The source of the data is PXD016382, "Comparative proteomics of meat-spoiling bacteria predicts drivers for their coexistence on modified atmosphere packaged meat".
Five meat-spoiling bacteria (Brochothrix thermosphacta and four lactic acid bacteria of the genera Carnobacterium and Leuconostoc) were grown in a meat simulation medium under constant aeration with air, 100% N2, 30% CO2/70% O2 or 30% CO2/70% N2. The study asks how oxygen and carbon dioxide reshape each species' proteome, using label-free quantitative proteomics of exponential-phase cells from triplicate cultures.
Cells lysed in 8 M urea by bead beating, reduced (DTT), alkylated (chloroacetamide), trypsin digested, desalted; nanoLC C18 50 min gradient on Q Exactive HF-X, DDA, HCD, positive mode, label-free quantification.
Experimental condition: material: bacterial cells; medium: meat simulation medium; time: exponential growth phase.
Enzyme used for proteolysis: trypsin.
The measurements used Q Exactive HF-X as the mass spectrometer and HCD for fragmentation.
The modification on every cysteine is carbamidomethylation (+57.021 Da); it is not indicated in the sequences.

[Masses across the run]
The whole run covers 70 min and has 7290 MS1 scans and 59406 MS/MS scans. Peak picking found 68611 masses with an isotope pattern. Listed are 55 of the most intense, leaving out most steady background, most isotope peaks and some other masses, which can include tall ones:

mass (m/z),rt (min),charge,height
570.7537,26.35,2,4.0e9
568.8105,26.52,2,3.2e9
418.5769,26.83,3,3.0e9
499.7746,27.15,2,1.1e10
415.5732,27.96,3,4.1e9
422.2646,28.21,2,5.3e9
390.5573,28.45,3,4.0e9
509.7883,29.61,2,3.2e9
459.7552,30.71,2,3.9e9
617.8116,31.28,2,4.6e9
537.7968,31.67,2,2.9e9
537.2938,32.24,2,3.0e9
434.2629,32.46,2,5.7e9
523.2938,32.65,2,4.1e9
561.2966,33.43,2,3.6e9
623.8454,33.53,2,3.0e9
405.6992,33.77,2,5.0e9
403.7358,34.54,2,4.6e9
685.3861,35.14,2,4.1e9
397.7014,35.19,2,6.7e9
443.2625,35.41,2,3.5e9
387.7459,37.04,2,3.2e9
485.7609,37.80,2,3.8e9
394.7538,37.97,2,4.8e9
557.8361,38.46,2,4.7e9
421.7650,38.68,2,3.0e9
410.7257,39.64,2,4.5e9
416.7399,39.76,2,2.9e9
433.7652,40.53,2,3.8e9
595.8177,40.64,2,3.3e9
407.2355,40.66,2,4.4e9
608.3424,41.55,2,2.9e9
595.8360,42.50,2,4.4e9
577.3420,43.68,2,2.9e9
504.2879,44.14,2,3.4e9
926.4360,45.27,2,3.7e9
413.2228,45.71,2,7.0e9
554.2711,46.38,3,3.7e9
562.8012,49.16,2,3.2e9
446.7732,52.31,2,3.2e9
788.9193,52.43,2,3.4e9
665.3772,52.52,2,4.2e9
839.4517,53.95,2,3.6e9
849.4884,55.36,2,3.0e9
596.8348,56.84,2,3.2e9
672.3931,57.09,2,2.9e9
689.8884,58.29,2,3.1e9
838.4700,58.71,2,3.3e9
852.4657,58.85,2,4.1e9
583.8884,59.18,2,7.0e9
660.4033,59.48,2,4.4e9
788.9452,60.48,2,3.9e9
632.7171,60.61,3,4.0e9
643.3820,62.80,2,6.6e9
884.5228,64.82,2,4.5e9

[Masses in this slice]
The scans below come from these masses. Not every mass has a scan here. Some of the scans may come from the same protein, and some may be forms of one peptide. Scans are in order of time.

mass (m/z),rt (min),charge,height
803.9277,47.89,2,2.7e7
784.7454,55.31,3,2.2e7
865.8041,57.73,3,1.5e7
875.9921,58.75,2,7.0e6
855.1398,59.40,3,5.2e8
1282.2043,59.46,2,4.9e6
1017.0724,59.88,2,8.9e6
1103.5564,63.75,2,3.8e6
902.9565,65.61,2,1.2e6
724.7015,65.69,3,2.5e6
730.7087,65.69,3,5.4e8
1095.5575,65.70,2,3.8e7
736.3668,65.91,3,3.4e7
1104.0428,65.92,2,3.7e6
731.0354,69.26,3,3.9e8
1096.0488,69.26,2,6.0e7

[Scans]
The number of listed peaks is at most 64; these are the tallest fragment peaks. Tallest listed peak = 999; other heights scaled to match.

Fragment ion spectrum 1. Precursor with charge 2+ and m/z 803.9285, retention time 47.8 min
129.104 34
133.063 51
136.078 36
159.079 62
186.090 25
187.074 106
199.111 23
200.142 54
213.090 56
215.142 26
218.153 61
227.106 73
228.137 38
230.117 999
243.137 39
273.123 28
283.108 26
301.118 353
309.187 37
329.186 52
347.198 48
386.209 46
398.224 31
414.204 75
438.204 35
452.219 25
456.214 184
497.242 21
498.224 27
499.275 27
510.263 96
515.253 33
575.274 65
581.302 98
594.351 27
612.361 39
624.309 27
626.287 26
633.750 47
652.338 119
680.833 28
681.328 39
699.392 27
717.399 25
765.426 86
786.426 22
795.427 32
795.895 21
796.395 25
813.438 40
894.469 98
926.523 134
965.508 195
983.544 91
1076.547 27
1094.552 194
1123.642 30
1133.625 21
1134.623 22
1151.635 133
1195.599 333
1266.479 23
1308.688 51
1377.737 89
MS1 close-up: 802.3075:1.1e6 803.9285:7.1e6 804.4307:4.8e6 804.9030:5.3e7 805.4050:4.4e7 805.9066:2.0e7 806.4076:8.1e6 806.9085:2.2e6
Fragment assignments: y1 133.063, int PE-CO 199.111, int NL-CO 200.142, y2-NH3 213.090, int TL 215.142, int PE 227.106, int NL 228.137, y2 230.117, b3 398.224, y4-H2O 438.204, y4 456.214, b4 499.275, b5-H2O 594.351, b5 612.361, y6 624.309, y7 681.328, b6 699.392, b7-H2O 795.427, b7 813.438, b8 926.523, b9 983.544, a11 1123.642, b11-H2O 1133.625, b11-H2O isotope 1134.623, b11 1151.635, b13 1377.737
Candidate peptides:
  FLHTLSNLGPAPEPN, probability 0.99
From: Formate acetyltransferase (CNY62_04630, A0A291KJ35)

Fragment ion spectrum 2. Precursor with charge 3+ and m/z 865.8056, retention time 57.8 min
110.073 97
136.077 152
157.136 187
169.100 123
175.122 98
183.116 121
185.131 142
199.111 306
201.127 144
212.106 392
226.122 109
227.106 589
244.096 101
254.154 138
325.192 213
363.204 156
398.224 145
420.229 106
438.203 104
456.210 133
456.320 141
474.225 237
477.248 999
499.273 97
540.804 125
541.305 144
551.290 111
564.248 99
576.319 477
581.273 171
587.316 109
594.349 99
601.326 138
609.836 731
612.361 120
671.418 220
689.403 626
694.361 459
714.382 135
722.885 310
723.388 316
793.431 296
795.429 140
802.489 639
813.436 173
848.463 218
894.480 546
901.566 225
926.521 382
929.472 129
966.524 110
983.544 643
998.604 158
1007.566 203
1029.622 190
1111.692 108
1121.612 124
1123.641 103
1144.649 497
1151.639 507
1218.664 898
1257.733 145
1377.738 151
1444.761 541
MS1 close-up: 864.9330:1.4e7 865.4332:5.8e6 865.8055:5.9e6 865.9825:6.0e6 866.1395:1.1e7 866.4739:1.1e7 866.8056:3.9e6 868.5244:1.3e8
Relative to scan 1, this peptide measures about 988.55 Da heavier. Shared peaks include scan 1's b3, b4, b5, b7, b8, b9, b11 and b13. Moved by the same mass: scan 1's y1 to 1121.612 (y9 here), y2 to 1218.664 (y10 here), y4 to 1444.761 (y12 here).
Fragment assignments: immonium H 110.073, int PA 169.100, y1 175.122, int LS-H2O 183.116, int PE-CO 199.111, int LS 201.127, int PN 212.106, int GPA 226.122, int PE 227.106, int PNL 325.192, y3 363.204, b3 398.224, int PEPN 438.203, b4 499.273, b10²⁺ 540.804, b10²⁺ isotope 541.305, int PEPNL 551.290, y4-NH3 564.248, b11²⁺ 576.319, y4 581.273, b5-H2O 594.349, y10-NH3²⁺ 601.326, y10²⁺ 609.836, b5 612.361, y5 694.361, y12²⁺ 722.885, y12²⁺ isotope 723.388, y6 793.431, b7-H2O 795.429, b7 813.436, y7 894.480, b8 926.521, b9-NH3 966.524, b9 983.544, y8 1007.566, y9 1121.612, a11 1123.641, b11 1151.639, y10 1218.664, b13 1377.738, y12 1444.761
Candidate peptides:
  FLHTLSNLGPAPEPNLTVLW(diox)STR, probability 0.90
From: Formate acetyltransferase (CNY62_04630, A0A291KJ35)

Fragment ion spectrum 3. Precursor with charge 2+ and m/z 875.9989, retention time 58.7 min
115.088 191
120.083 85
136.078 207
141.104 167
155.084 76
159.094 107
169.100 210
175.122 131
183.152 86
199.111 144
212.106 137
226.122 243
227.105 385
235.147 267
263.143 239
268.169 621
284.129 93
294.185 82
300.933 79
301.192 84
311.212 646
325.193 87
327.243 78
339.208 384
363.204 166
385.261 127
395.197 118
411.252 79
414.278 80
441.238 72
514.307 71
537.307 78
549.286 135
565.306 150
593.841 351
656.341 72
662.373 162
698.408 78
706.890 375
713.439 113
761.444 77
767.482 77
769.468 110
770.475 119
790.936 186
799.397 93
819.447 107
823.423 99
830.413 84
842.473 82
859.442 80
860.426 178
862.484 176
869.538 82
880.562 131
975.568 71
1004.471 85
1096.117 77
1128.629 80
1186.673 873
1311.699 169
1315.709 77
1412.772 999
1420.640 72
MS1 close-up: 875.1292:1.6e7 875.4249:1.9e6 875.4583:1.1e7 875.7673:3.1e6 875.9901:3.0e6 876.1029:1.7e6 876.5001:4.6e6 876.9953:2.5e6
Fragment assignments: int PA-CO 141.104, int GP 155.084, immonium W 159.094, int PA 169.100, y1 175.122, int PE-CO 199.111, int PN 212.106, int GPA 226.122, int PE 227.105, b3 268.169, a4 311.212, int PNL 325.193, b4 339.208, y3 363.204, int PAPE 395.197, a6 537.307, y4 549.286, b6 565.306, y10²⁺ 593.841, y5 662.373, y12²⁺ 706.890, y6 761.444, y14²⁺ 790.936, y15²⁺ 819.447, y7 862.484, y8 975.568, y10 1186.673, y11 1315.709, y12 1412.772
Candidate peptides:
  LGPAPEPNLTVLWSTR, probability 0.90
From: Formate acetyltransferase (CNY62_04630, A0A291KJ35)

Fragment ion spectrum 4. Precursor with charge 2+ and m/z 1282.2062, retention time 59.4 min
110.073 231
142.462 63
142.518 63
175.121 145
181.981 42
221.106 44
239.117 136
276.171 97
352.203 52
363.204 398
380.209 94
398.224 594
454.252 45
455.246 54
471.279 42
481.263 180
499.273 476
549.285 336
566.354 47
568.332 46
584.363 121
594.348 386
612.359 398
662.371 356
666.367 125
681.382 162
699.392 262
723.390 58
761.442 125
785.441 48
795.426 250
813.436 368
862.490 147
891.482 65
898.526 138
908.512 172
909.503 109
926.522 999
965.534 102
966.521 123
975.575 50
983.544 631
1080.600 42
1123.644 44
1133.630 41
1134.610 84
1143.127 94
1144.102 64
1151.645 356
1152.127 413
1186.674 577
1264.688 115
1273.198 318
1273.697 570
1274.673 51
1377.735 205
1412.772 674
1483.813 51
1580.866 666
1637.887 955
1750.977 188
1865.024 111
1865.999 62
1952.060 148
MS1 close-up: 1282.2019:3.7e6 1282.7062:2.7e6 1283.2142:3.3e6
Relative to scan 2, the neutral mass is about 32.00 Da lighter. The peaks in common include that scan's b5, b7, b8, b9, b11, b13, y1 and y3. Moved by the same mass: that scan's y4 to 549.285, y5 to 662.371, y6 to 761.442, y7 to 862.490, y8 to 975.575.
Fragment assignments: immonium H 110.073, y1 175.121, int HT-H2O 221.106, int HT 239.117, y2 276.171, int LHT 352.203, y3 363.204, b3 398.224, a4 471.279, b4-H2O 481.263, b4 499.273, y4 549.285, a5 584.363, b5-H2O 594.348, b5 612.359, y5 662.371, b6-H2O 681.382, b6 699.392, y6 761.442, a7 785.441, b7-H2O 795.426, b7 813.436, y7 862.490, a8 898.526, b8-H2O 908.512, b8-NH3 909.503, b8 926.522, b9-H2O 965.534, b9-NH3 966.521, y8 975.575, b9 983.544, b10 1080.600, a11 1123.644, b11-H2O 1133.630, b11-NH3 1134.610, y21-H2O²⁺ 1143.127, b11 1151.645, y21²⁺ 1152.127, y10 1186.674, precursor-H2O²⁺ 1273.198, precursor-NH3²⁺ 1273.697, b13 1377.735, y12 1412.772, y13 1483.813, y14 1580.866, y15 1637.887, y16 1750.977, y17 1865.024, y18 1952.060
Candidate peptides:
  FLHTLSNLGPAPEPNLTVLWSTR, probability 0.99
From: Formate acetyltransferase (CNY62_04630, A0A291KJ35)

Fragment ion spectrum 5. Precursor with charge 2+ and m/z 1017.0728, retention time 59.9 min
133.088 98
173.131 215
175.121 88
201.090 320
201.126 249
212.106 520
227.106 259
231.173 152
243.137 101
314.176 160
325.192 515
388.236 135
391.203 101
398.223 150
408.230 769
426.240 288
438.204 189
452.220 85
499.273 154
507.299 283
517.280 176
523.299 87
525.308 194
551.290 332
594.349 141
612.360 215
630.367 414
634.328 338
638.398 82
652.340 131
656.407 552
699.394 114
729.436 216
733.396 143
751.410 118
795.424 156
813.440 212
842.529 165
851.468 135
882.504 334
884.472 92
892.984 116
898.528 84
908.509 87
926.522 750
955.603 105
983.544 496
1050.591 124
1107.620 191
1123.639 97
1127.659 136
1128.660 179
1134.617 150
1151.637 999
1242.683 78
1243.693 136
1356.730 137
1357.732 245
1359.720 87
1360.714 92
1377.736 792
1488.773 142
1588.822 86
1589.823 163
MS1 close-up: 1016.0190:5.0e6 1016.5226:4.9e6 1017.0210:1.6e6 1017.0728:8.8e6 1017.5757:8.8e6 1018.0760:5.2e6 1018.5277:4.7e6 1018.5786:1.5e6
Against scan 1, the neutral mass is about 426.29 Da heavier. The peaks in common include scan 1's b4, b5, b6, b7, b8, b9, b11 and b13. Shifted by that mass: scan 1's y2 to 656.407 (y6 here), y4 to 882.504 (y8 here), y6 to 1050.591 (y10 here), y7 to 1107.620 (y11 here).
Fragment assignments: int LS-CO 173.131, int LS 201.126, int PN 212.106, int PE 227.106, y2 231.173, int PNL 325.192, b3 398.223, int PNLT 426.240, int PEPN 438.204, b4 499.273, int PNLTV 525.308, int PEPNL 551.290, b5-H2O 594.349, b5 612.360, y6-H2O 638.398, int PEPNLT 652.340, y6 656.407, b6 699.394, b7-H2O 795.424, b7 813.440, b16²⁺ 851.468, y8 882.504, b17-H2O²⁺ 892.984, a8 898.528, b8-H2O 908.509, b8 926.522, b9 983.544, y10 1050.591, y11 1107.620, a11 1123.639, b11-NH3 1134.617, b11 1151.637, b13-H2O 1359.720, b13-NH3 1360.714, b13 1377.736, b15 1588.822, b15 isotope 1589.823
Candidate peptides:
  FLHTLSNLGPAPEPNLTVL, probability 0.99
From: Formate acetyltransferase (CNY62_04630, A0A291KJ35)

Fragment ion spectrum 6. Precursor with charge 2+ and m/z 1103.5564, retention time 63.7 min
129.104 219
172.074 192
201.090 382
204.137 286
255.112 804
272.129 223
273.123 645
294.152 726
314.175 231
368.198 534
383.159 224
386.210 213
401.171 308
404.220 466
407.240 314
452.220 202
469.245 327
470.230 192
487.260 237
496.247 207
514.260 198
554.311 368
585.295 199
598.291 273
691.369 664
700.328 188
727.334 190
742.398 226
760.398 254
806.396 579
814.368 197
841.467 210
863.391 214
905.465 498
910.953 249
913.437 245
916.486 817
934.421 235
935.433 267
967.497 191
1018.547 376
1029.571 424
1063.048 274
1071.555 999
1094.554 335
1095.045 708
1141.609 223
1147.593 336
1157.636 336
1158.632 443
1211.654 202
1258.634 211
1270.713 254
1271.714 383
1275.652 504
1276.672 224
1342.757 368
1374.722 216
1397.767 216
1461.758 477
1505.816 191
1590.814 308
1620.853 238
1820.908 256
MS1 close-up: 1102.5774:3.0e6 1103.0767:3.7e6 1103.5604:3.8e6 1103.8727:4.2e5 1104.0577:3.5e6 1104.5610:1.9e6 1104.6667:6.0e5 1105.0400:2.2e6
Fragment assignments: y1-H2O 129.104, b2 172.074, b3-H2O 255.112, b3 273.123, y2 294.152, b4-H2O 368.198, b4 386.210, y3 407.240, b5-H2O 469.245, b5-NH3 470.230, b5 487.260, y4 554.311, b6-H2O 598.291, y5 691.369, b7-H2O 727.334, y6-CH4SO 742.398, y6 806.396, b8-H2O 814.368, y7-CH4SO 841.467, y7 905.465, y15²⁺ 910.953, b9-H2O 913.437, y16²⁺ 967.497, y8 1018.547, precursor-CH4SO²⁺ 1071.555, precursor-H2O²⁺ 1094.554, precursor-NH3²⁺ 1095.045, y9 1147.593, y10-CH4SO 1211.654, y10-NH3 1258.634, y10 1275.652, y11 1374.722, y12-CH4SO 1397.767, y12 1461.758, y13 1590.814, y15 1820.908
Candidate peptides:
  NGTLTEESVQEIVDHFIM(ox)K, probability 0.99
From: Formate acetyltransferase (CNY62_04630, A0A291KJ35)
Probable co-eluting peptide: EAAELADYAIQIGVNEIAEGK (2+), giving b2 201.090, y2 204.137, b3 272.129, b4 401.171, y4 404.220, b5 514.260, b6 585.295, b7 700.328, y7 760.398, b8 863.391, y9 916.486, y10 1029.571, y11 1157.636, y12 1270.713

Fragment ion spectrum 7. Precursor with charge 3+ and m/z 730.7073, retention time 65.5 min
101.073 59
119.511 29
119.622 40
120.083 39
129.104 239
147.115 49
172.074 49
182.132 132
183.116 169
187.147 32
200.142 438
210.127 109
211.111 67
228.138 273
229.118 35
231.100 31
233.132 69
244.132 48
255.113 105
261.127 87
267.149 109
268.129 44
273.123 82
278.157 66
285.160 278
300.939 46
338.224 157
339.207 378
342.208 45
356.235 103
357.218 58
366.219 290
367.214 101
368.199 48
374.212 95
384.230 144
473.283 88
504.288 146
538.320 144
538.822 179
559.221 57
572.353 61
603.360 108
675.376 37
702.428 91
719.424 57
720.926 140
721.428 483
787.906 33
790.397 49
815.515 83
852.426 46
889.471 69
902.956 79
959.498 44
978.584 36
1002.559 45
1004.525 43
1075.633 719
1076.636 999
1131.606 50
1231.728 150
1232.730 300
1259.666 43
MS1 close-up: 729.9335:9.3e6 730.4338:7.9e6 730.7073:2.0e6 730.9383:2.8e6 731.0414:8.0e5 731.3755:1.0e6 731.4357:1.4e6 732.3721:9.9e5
Compared with scan 6, the neutral mass is about 16.00 Da lighter. Shared peaks include that scan's b2 and b3. Shifted by that mass: scan 6's y2 to 278.157, y4 to 538.320, y5 to 675.376, y6 to 790.397, y7 to 889.471.
Fragment assignments: immonium Q 101.073, immonium F 120.083, y1-H2O 129.104, y1 147.115, b2 172.074, b3-H2O 255.113, y2-NH3 261.127, b3 273.123, y2 278.157, b4-H2O 368.199, y3-NH3 374.212, y4 538.320, y5 675.376, y13²⁺ 787.906, y6 790.397, y14²⁺ 852.426, y7 889.471, y15²⁺ 902.956, y16²⁺ 959.498, y8 1002.559, y9 1131.606, y10 1259.666
Candidate peptides:
  NGTLTEESVQEIVDHFIMK, probability 0.90
From: Formate acetyltransferase (CNY62_04630, A0A291KJ35)

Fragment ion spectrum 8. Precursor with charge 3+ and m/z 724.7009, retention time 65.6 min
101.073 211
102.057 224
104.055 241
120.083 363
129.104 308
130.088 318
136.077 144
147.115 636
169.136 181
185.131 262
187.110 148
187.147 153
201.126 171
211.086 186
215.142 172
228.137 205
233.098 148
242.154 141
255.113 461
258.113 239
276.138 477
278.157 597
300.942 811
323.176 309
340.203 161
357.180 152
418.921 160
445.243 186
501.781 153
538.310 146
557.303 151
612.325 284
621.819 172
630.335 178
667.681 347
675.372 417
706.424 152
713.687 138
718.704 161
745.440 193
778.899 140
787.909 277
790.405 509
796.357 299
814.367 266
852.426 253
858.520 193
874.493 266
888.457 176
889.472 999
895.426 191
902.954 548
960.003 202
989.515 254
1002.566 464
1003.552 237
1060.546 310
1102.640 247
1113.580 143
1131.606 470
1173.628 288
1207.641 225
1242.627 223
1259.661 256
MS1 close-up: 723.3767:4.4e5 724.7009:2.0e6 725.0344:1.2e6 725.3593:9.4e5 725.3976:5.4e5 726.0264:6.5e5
Compared with scan 7, the neutral mass is about 18.02 Da lighter. Recurring here: scan 7's y6, y7, y8, y9, y10, y13²⁺, y14²⁺ and y15²⁺.
Fragment assignments: immonium Q 101.073, immonium E 102.057, immonium M 104.055, immonium F 120.083, y1-H2O 129.104, y1-NH3 130.088, y1 147.115, int SV 187.110, int LT-CO 187.147, int LT 215.142, int VQ 228.137, b3 255.113, int QE 258.113, y2 278.157, int VQE 357.180, y7²⁺ 445.243, y8²⁺ 501.781, y4 538.310, y9-H2O²⁺ 557.303, y10-NH3²⁺ 621.819, y10²⁺ 630.335, y17³⁺ 667.681, y5 675.372, precursor-H2O³⁺ 718.704, y13-H2O²⁺ 778.899, y13²⁺ 787.909, y6 790.405, b8-H2O 796.357, b8 814.367, y14²⁺ 852.426, y7 889.472, b9-H2O 895.426, y15²⁺ 902.954, y8 1002.566, y9-H2O 1113.580, y9 1131.606, y10-NH3 1242.627, y10 1259.661
Candidate peptides:
  NGT(-h2o)LTEESVQEIVDHFIMK, probability 0.85
From: Formate acetyltransferase (CNY62_04630, A0A291KJ35)

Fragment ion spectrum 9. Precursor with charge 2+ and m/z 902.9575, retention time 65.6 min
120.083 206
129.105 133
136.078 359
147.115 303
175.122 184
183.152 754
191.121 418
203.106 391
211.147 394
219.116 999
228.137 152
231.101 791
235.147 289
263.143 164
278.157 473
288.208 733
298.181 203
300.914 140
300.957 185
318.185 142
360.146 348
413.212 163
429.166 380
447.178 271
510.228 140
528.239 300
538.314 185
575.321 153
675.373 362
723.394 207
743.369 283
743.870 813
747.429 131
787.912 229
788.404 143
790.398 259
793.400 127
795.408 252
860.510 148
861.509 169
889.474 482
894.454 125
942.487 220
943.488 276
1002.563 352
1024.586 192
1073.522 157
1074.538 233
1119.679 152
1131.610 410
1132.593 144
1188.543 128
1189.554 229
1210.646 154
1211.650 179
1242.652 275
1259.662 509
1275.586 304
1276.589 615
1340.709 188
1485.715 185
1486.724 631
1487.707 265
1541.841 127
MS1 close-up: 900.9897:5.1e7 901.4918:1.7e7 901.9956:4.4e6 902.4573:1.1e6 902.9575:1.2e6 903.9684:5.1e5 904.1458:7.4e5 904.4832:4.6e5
Against scan 7, this peptide measures about 385.20 Da lighter. Shared peaks include that scan's y4, y5, y6, y7, y8, y9, y10 and y13²⁺.
Fragment assignments: immonium F 120.083, y1-H2O 129.105, y1 147.115, a2 203.106, b2 231.101, y2 278.157, b3 360.146, b4-H2O 429.166, b4 447.178, b5-H2O 528.239, y4 538.314, y5 675.373, y12²⁺ 723.394, y13²⁺ 787.912, y6 790.398, y7 889.474, precursor-NH3²⁺ 894.454, y8 1002.563, y9 1131.610, y10-NH3 1242.652, y10 1259.662, y11-H2O 1340.709
Candidate peptides:
  TEESVQEIVDHFIMK, probability 0.99
From: Formate acetyltransferase (CNY62_04630, A0A291KJ35)

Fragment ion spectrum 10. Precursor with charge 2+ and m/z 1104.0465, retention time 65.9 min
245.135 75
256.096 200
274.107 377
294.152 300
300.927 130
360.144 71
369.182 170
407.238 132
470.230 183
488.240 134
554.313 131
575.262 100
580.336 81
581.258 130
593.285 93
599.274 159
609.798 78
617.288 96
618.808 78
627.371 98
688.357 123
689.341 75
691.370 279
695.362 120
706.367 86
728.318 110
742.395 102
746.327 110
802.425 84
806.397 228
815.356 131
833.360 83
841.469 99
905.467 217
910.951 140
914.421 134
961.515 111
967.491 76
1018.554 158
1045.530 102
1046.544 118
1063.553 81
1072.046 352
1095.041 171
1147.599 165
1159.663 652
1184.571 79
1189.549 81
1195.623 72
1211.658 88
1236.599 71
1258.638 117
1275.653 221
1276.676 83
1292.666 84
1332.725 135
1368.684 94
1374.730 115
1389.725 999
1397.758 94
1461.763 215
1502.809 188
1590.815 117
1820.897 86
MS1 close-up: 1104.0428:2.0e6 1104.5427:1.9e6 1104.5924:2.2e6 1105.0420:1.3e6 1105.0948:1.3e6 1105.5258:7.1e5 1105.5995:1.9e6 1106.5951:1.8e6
Relative to scan 6, this peptide measures about 0.98 Da heavier. The peaks in common include scan 6's y9, y10, y11, y12, y13, y15, y15²⁺ and y16²⁺. Moved by the same mass: scan 6's b3 to 274.107, b5 to 488.240.
Fragment assignments: b3-H2O 256.096, b3 274.107, y2 294.152, int TEE 360.144, b4-H2O 369.182, y3 407.238, b5-H2O 470.230, b5 488.240, y4 554.313, b6-H2O 599.274, b6 617.288, y5-CH4SO 627.371, y5 691.370, b7-H2O 728.318, y6-CH4SO 742.395, b7 746.327, y6 806.397, b8-H2O 815.356, b8 833.360, y7-CH4SO 841.469, y7 905.467, y15²⁺ 910.951, b9-H2O 914.421, y16²⁺ 967.491, y8 1018.554, precursor-CH4SO²⁺ 1072.046, precursor-H2O²⁺ 1095.041, y9 1147.599, b11 1189.549, y10-CH4SO 1211.658, y10-NH3 1258.638, y10 1275.653, y11 1374.730, y12-CH4SO 1397.758, y12 1461.763, y13 1590.815, y15 1820.897
Candidate peptides:
  N(deam)GTLTEESVQEIVDHFIM(ox)K, probability 0.99
From: Formate acetyltransferase (CNY62_04630, A0A291KJ35)

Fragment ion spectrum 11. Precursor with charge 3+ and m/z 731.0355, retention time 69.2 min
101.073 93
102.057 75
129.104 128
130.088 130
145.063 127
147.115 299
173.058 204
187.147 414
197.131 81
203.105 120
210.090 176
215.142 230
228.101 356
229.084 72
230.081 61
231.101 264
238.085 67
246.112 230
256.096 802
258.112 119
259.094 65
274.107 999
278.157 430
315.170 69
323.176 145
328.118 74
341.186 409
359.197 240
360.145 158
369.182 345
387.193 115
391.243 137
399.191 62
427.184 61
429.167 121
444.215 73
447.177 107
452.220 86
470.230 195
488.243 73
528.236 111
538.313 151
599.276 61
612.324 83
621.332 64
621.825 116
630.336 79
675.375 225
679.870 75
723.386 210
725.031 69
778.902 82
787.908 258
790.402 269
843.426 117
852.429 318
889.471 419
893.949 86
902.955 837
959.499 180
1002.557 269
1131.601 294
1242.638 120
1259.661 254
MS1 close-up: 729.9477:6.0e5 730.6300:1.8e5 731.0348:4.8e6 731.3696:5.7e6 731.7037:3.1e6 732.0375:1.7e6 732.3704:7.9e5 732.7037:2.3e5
Relative to scan 7, the neutral mass is about 0.98 Da heavier. Recurring here: that scan's y7, y8, y9, y10, y13²⁺, y14²⁺, y15²⁺ and y16²⁺. Shifted by that mass: that scan's b2 to 173.058, b3 to 274.107.
Fragment assignments: immonium Q 101.073, immonium E 102.057, y1-H2O 129.104, y1-NH3 130.088, a2 145.063, y1 147.115, b2 173.058, int TL-CO 187.147, int TL-H2O 197.131, int TE-CO 203.105, int TL 215.142, int TE 231.101, a3 246.112, b3-H2O 256.096, int QE 258.112, int EE 259.094, b3 274.107, y2 278.157, int SVQ 315.170, a4 359.197, int TEE 360.145, b4-H2O 369.182, b4 387.193, y3 391.243, int ESVQ 444.215, int TEES 447.177, b5-H2O 470.230, b5 488.243, y4 538.313, b6-H2O 599.276, y10-H2O²⁺ 621.332, y10-NH3²⁺ 621.825, y10²⁺ 630.336, y5 675.375, y11²⁺ 679.870, y12²⁺ 723.386, precursor-H2O³⁺ 725.031, y13-H2O²⁺ 778.902, y13²⁺ 787.908, y6 790.402, y14-H2O²⁺ 843.426, y14²⁺ 852.429, y7 889.471, y15-H2O²⁺ 893.949, y15²⁺ 902.955, y16²⁺ 959.499, y8 1002.557, y9 1131.601, y10-NH3 1242.638, y10 1259.661
Candidate peptides:
  N(deam)GTLTEESVQEIVDHFIMK, probability 0.98
From: Formate acetyltransferase (CNY62_04630, A0A291KJ35)

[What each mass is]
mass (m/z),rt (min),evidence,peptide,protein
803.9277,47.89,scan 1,FLHTLSNLGPAPEPN,Formate acetyltransferase (A0A291KJ35)
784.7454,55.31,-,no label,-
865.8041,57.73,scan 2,FLHTLSNLGPAPEPNLTVLW(diox)STR,Formate acetyltransferase (A0A291KJ35)
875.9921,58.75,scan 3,LGPAPEPNLTVLWSTR,Formate acetyltransferase (A0A291KJ35)
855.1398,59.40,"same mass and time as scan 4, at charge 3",FLHTLSNLGPAPEPNLTVLWSTR,Formate acetyltransferase (A0A291KJ35)
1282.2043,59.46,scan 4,FLHTLSNLGPAPEPNLTVLWSTR,Formate acetyltransferase (A0A291KJ35)
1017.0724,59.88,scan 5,FLHTLSNLGPAPEPNLTVL,Formate acetyltransferase (A0A291KJ35)
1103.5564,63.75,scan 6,NGTLTEESVQEIVDHFIM(ox)K,Formate acetyltransferase (A0A291KJ35)
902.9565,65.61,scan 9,TEESVQEIVDHFIMK,Formate acetyltransferase (A0A291KJ35)
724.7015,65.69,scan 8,NGT(-h2o)LTEESVQEIVDHFIMK,Formate acetyltransferase (A0A291KJ35)
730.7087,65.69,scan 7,NGTLTEESVQEIVDHFIMK,Formate acetyltransferase (A0A291KJ35)
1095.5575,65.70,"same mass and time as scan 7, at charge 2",NGTLTEESVQEIVDHFIMK,Formate acetyltransferase (A0A291KJ35)
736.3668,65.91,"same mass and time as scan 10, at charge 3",N(deam)GTLTEESVQEIVDHFIM(ox)K,Formate acetyltransferase (A0A291KJ35)
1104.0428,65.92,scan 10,N(deam)GTLTEESVQEIVDHFIM(ox)K,Formate acetyltransferase (A0A291KJ35)
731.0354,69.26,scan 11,N(deam)GTLTEESVQEIVDHFIMK,Formate acetyltransferase (A0A291KJ35)
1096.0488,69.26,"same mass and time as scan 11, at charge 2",N(deam)GTLTEESVQEIVDHFIMK,Formate acetyltransferase (A0A291KJ35)

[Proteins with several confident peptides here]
- Scans 1, 2, 3, 4, 5, 6, 7, 8, 9, 10 and 11: 6 peptides of Formate acetyltransferase (CNY62_04630, A0A291KJ35). These scans cover residues 290-308 and 353-375 of its 750 residues.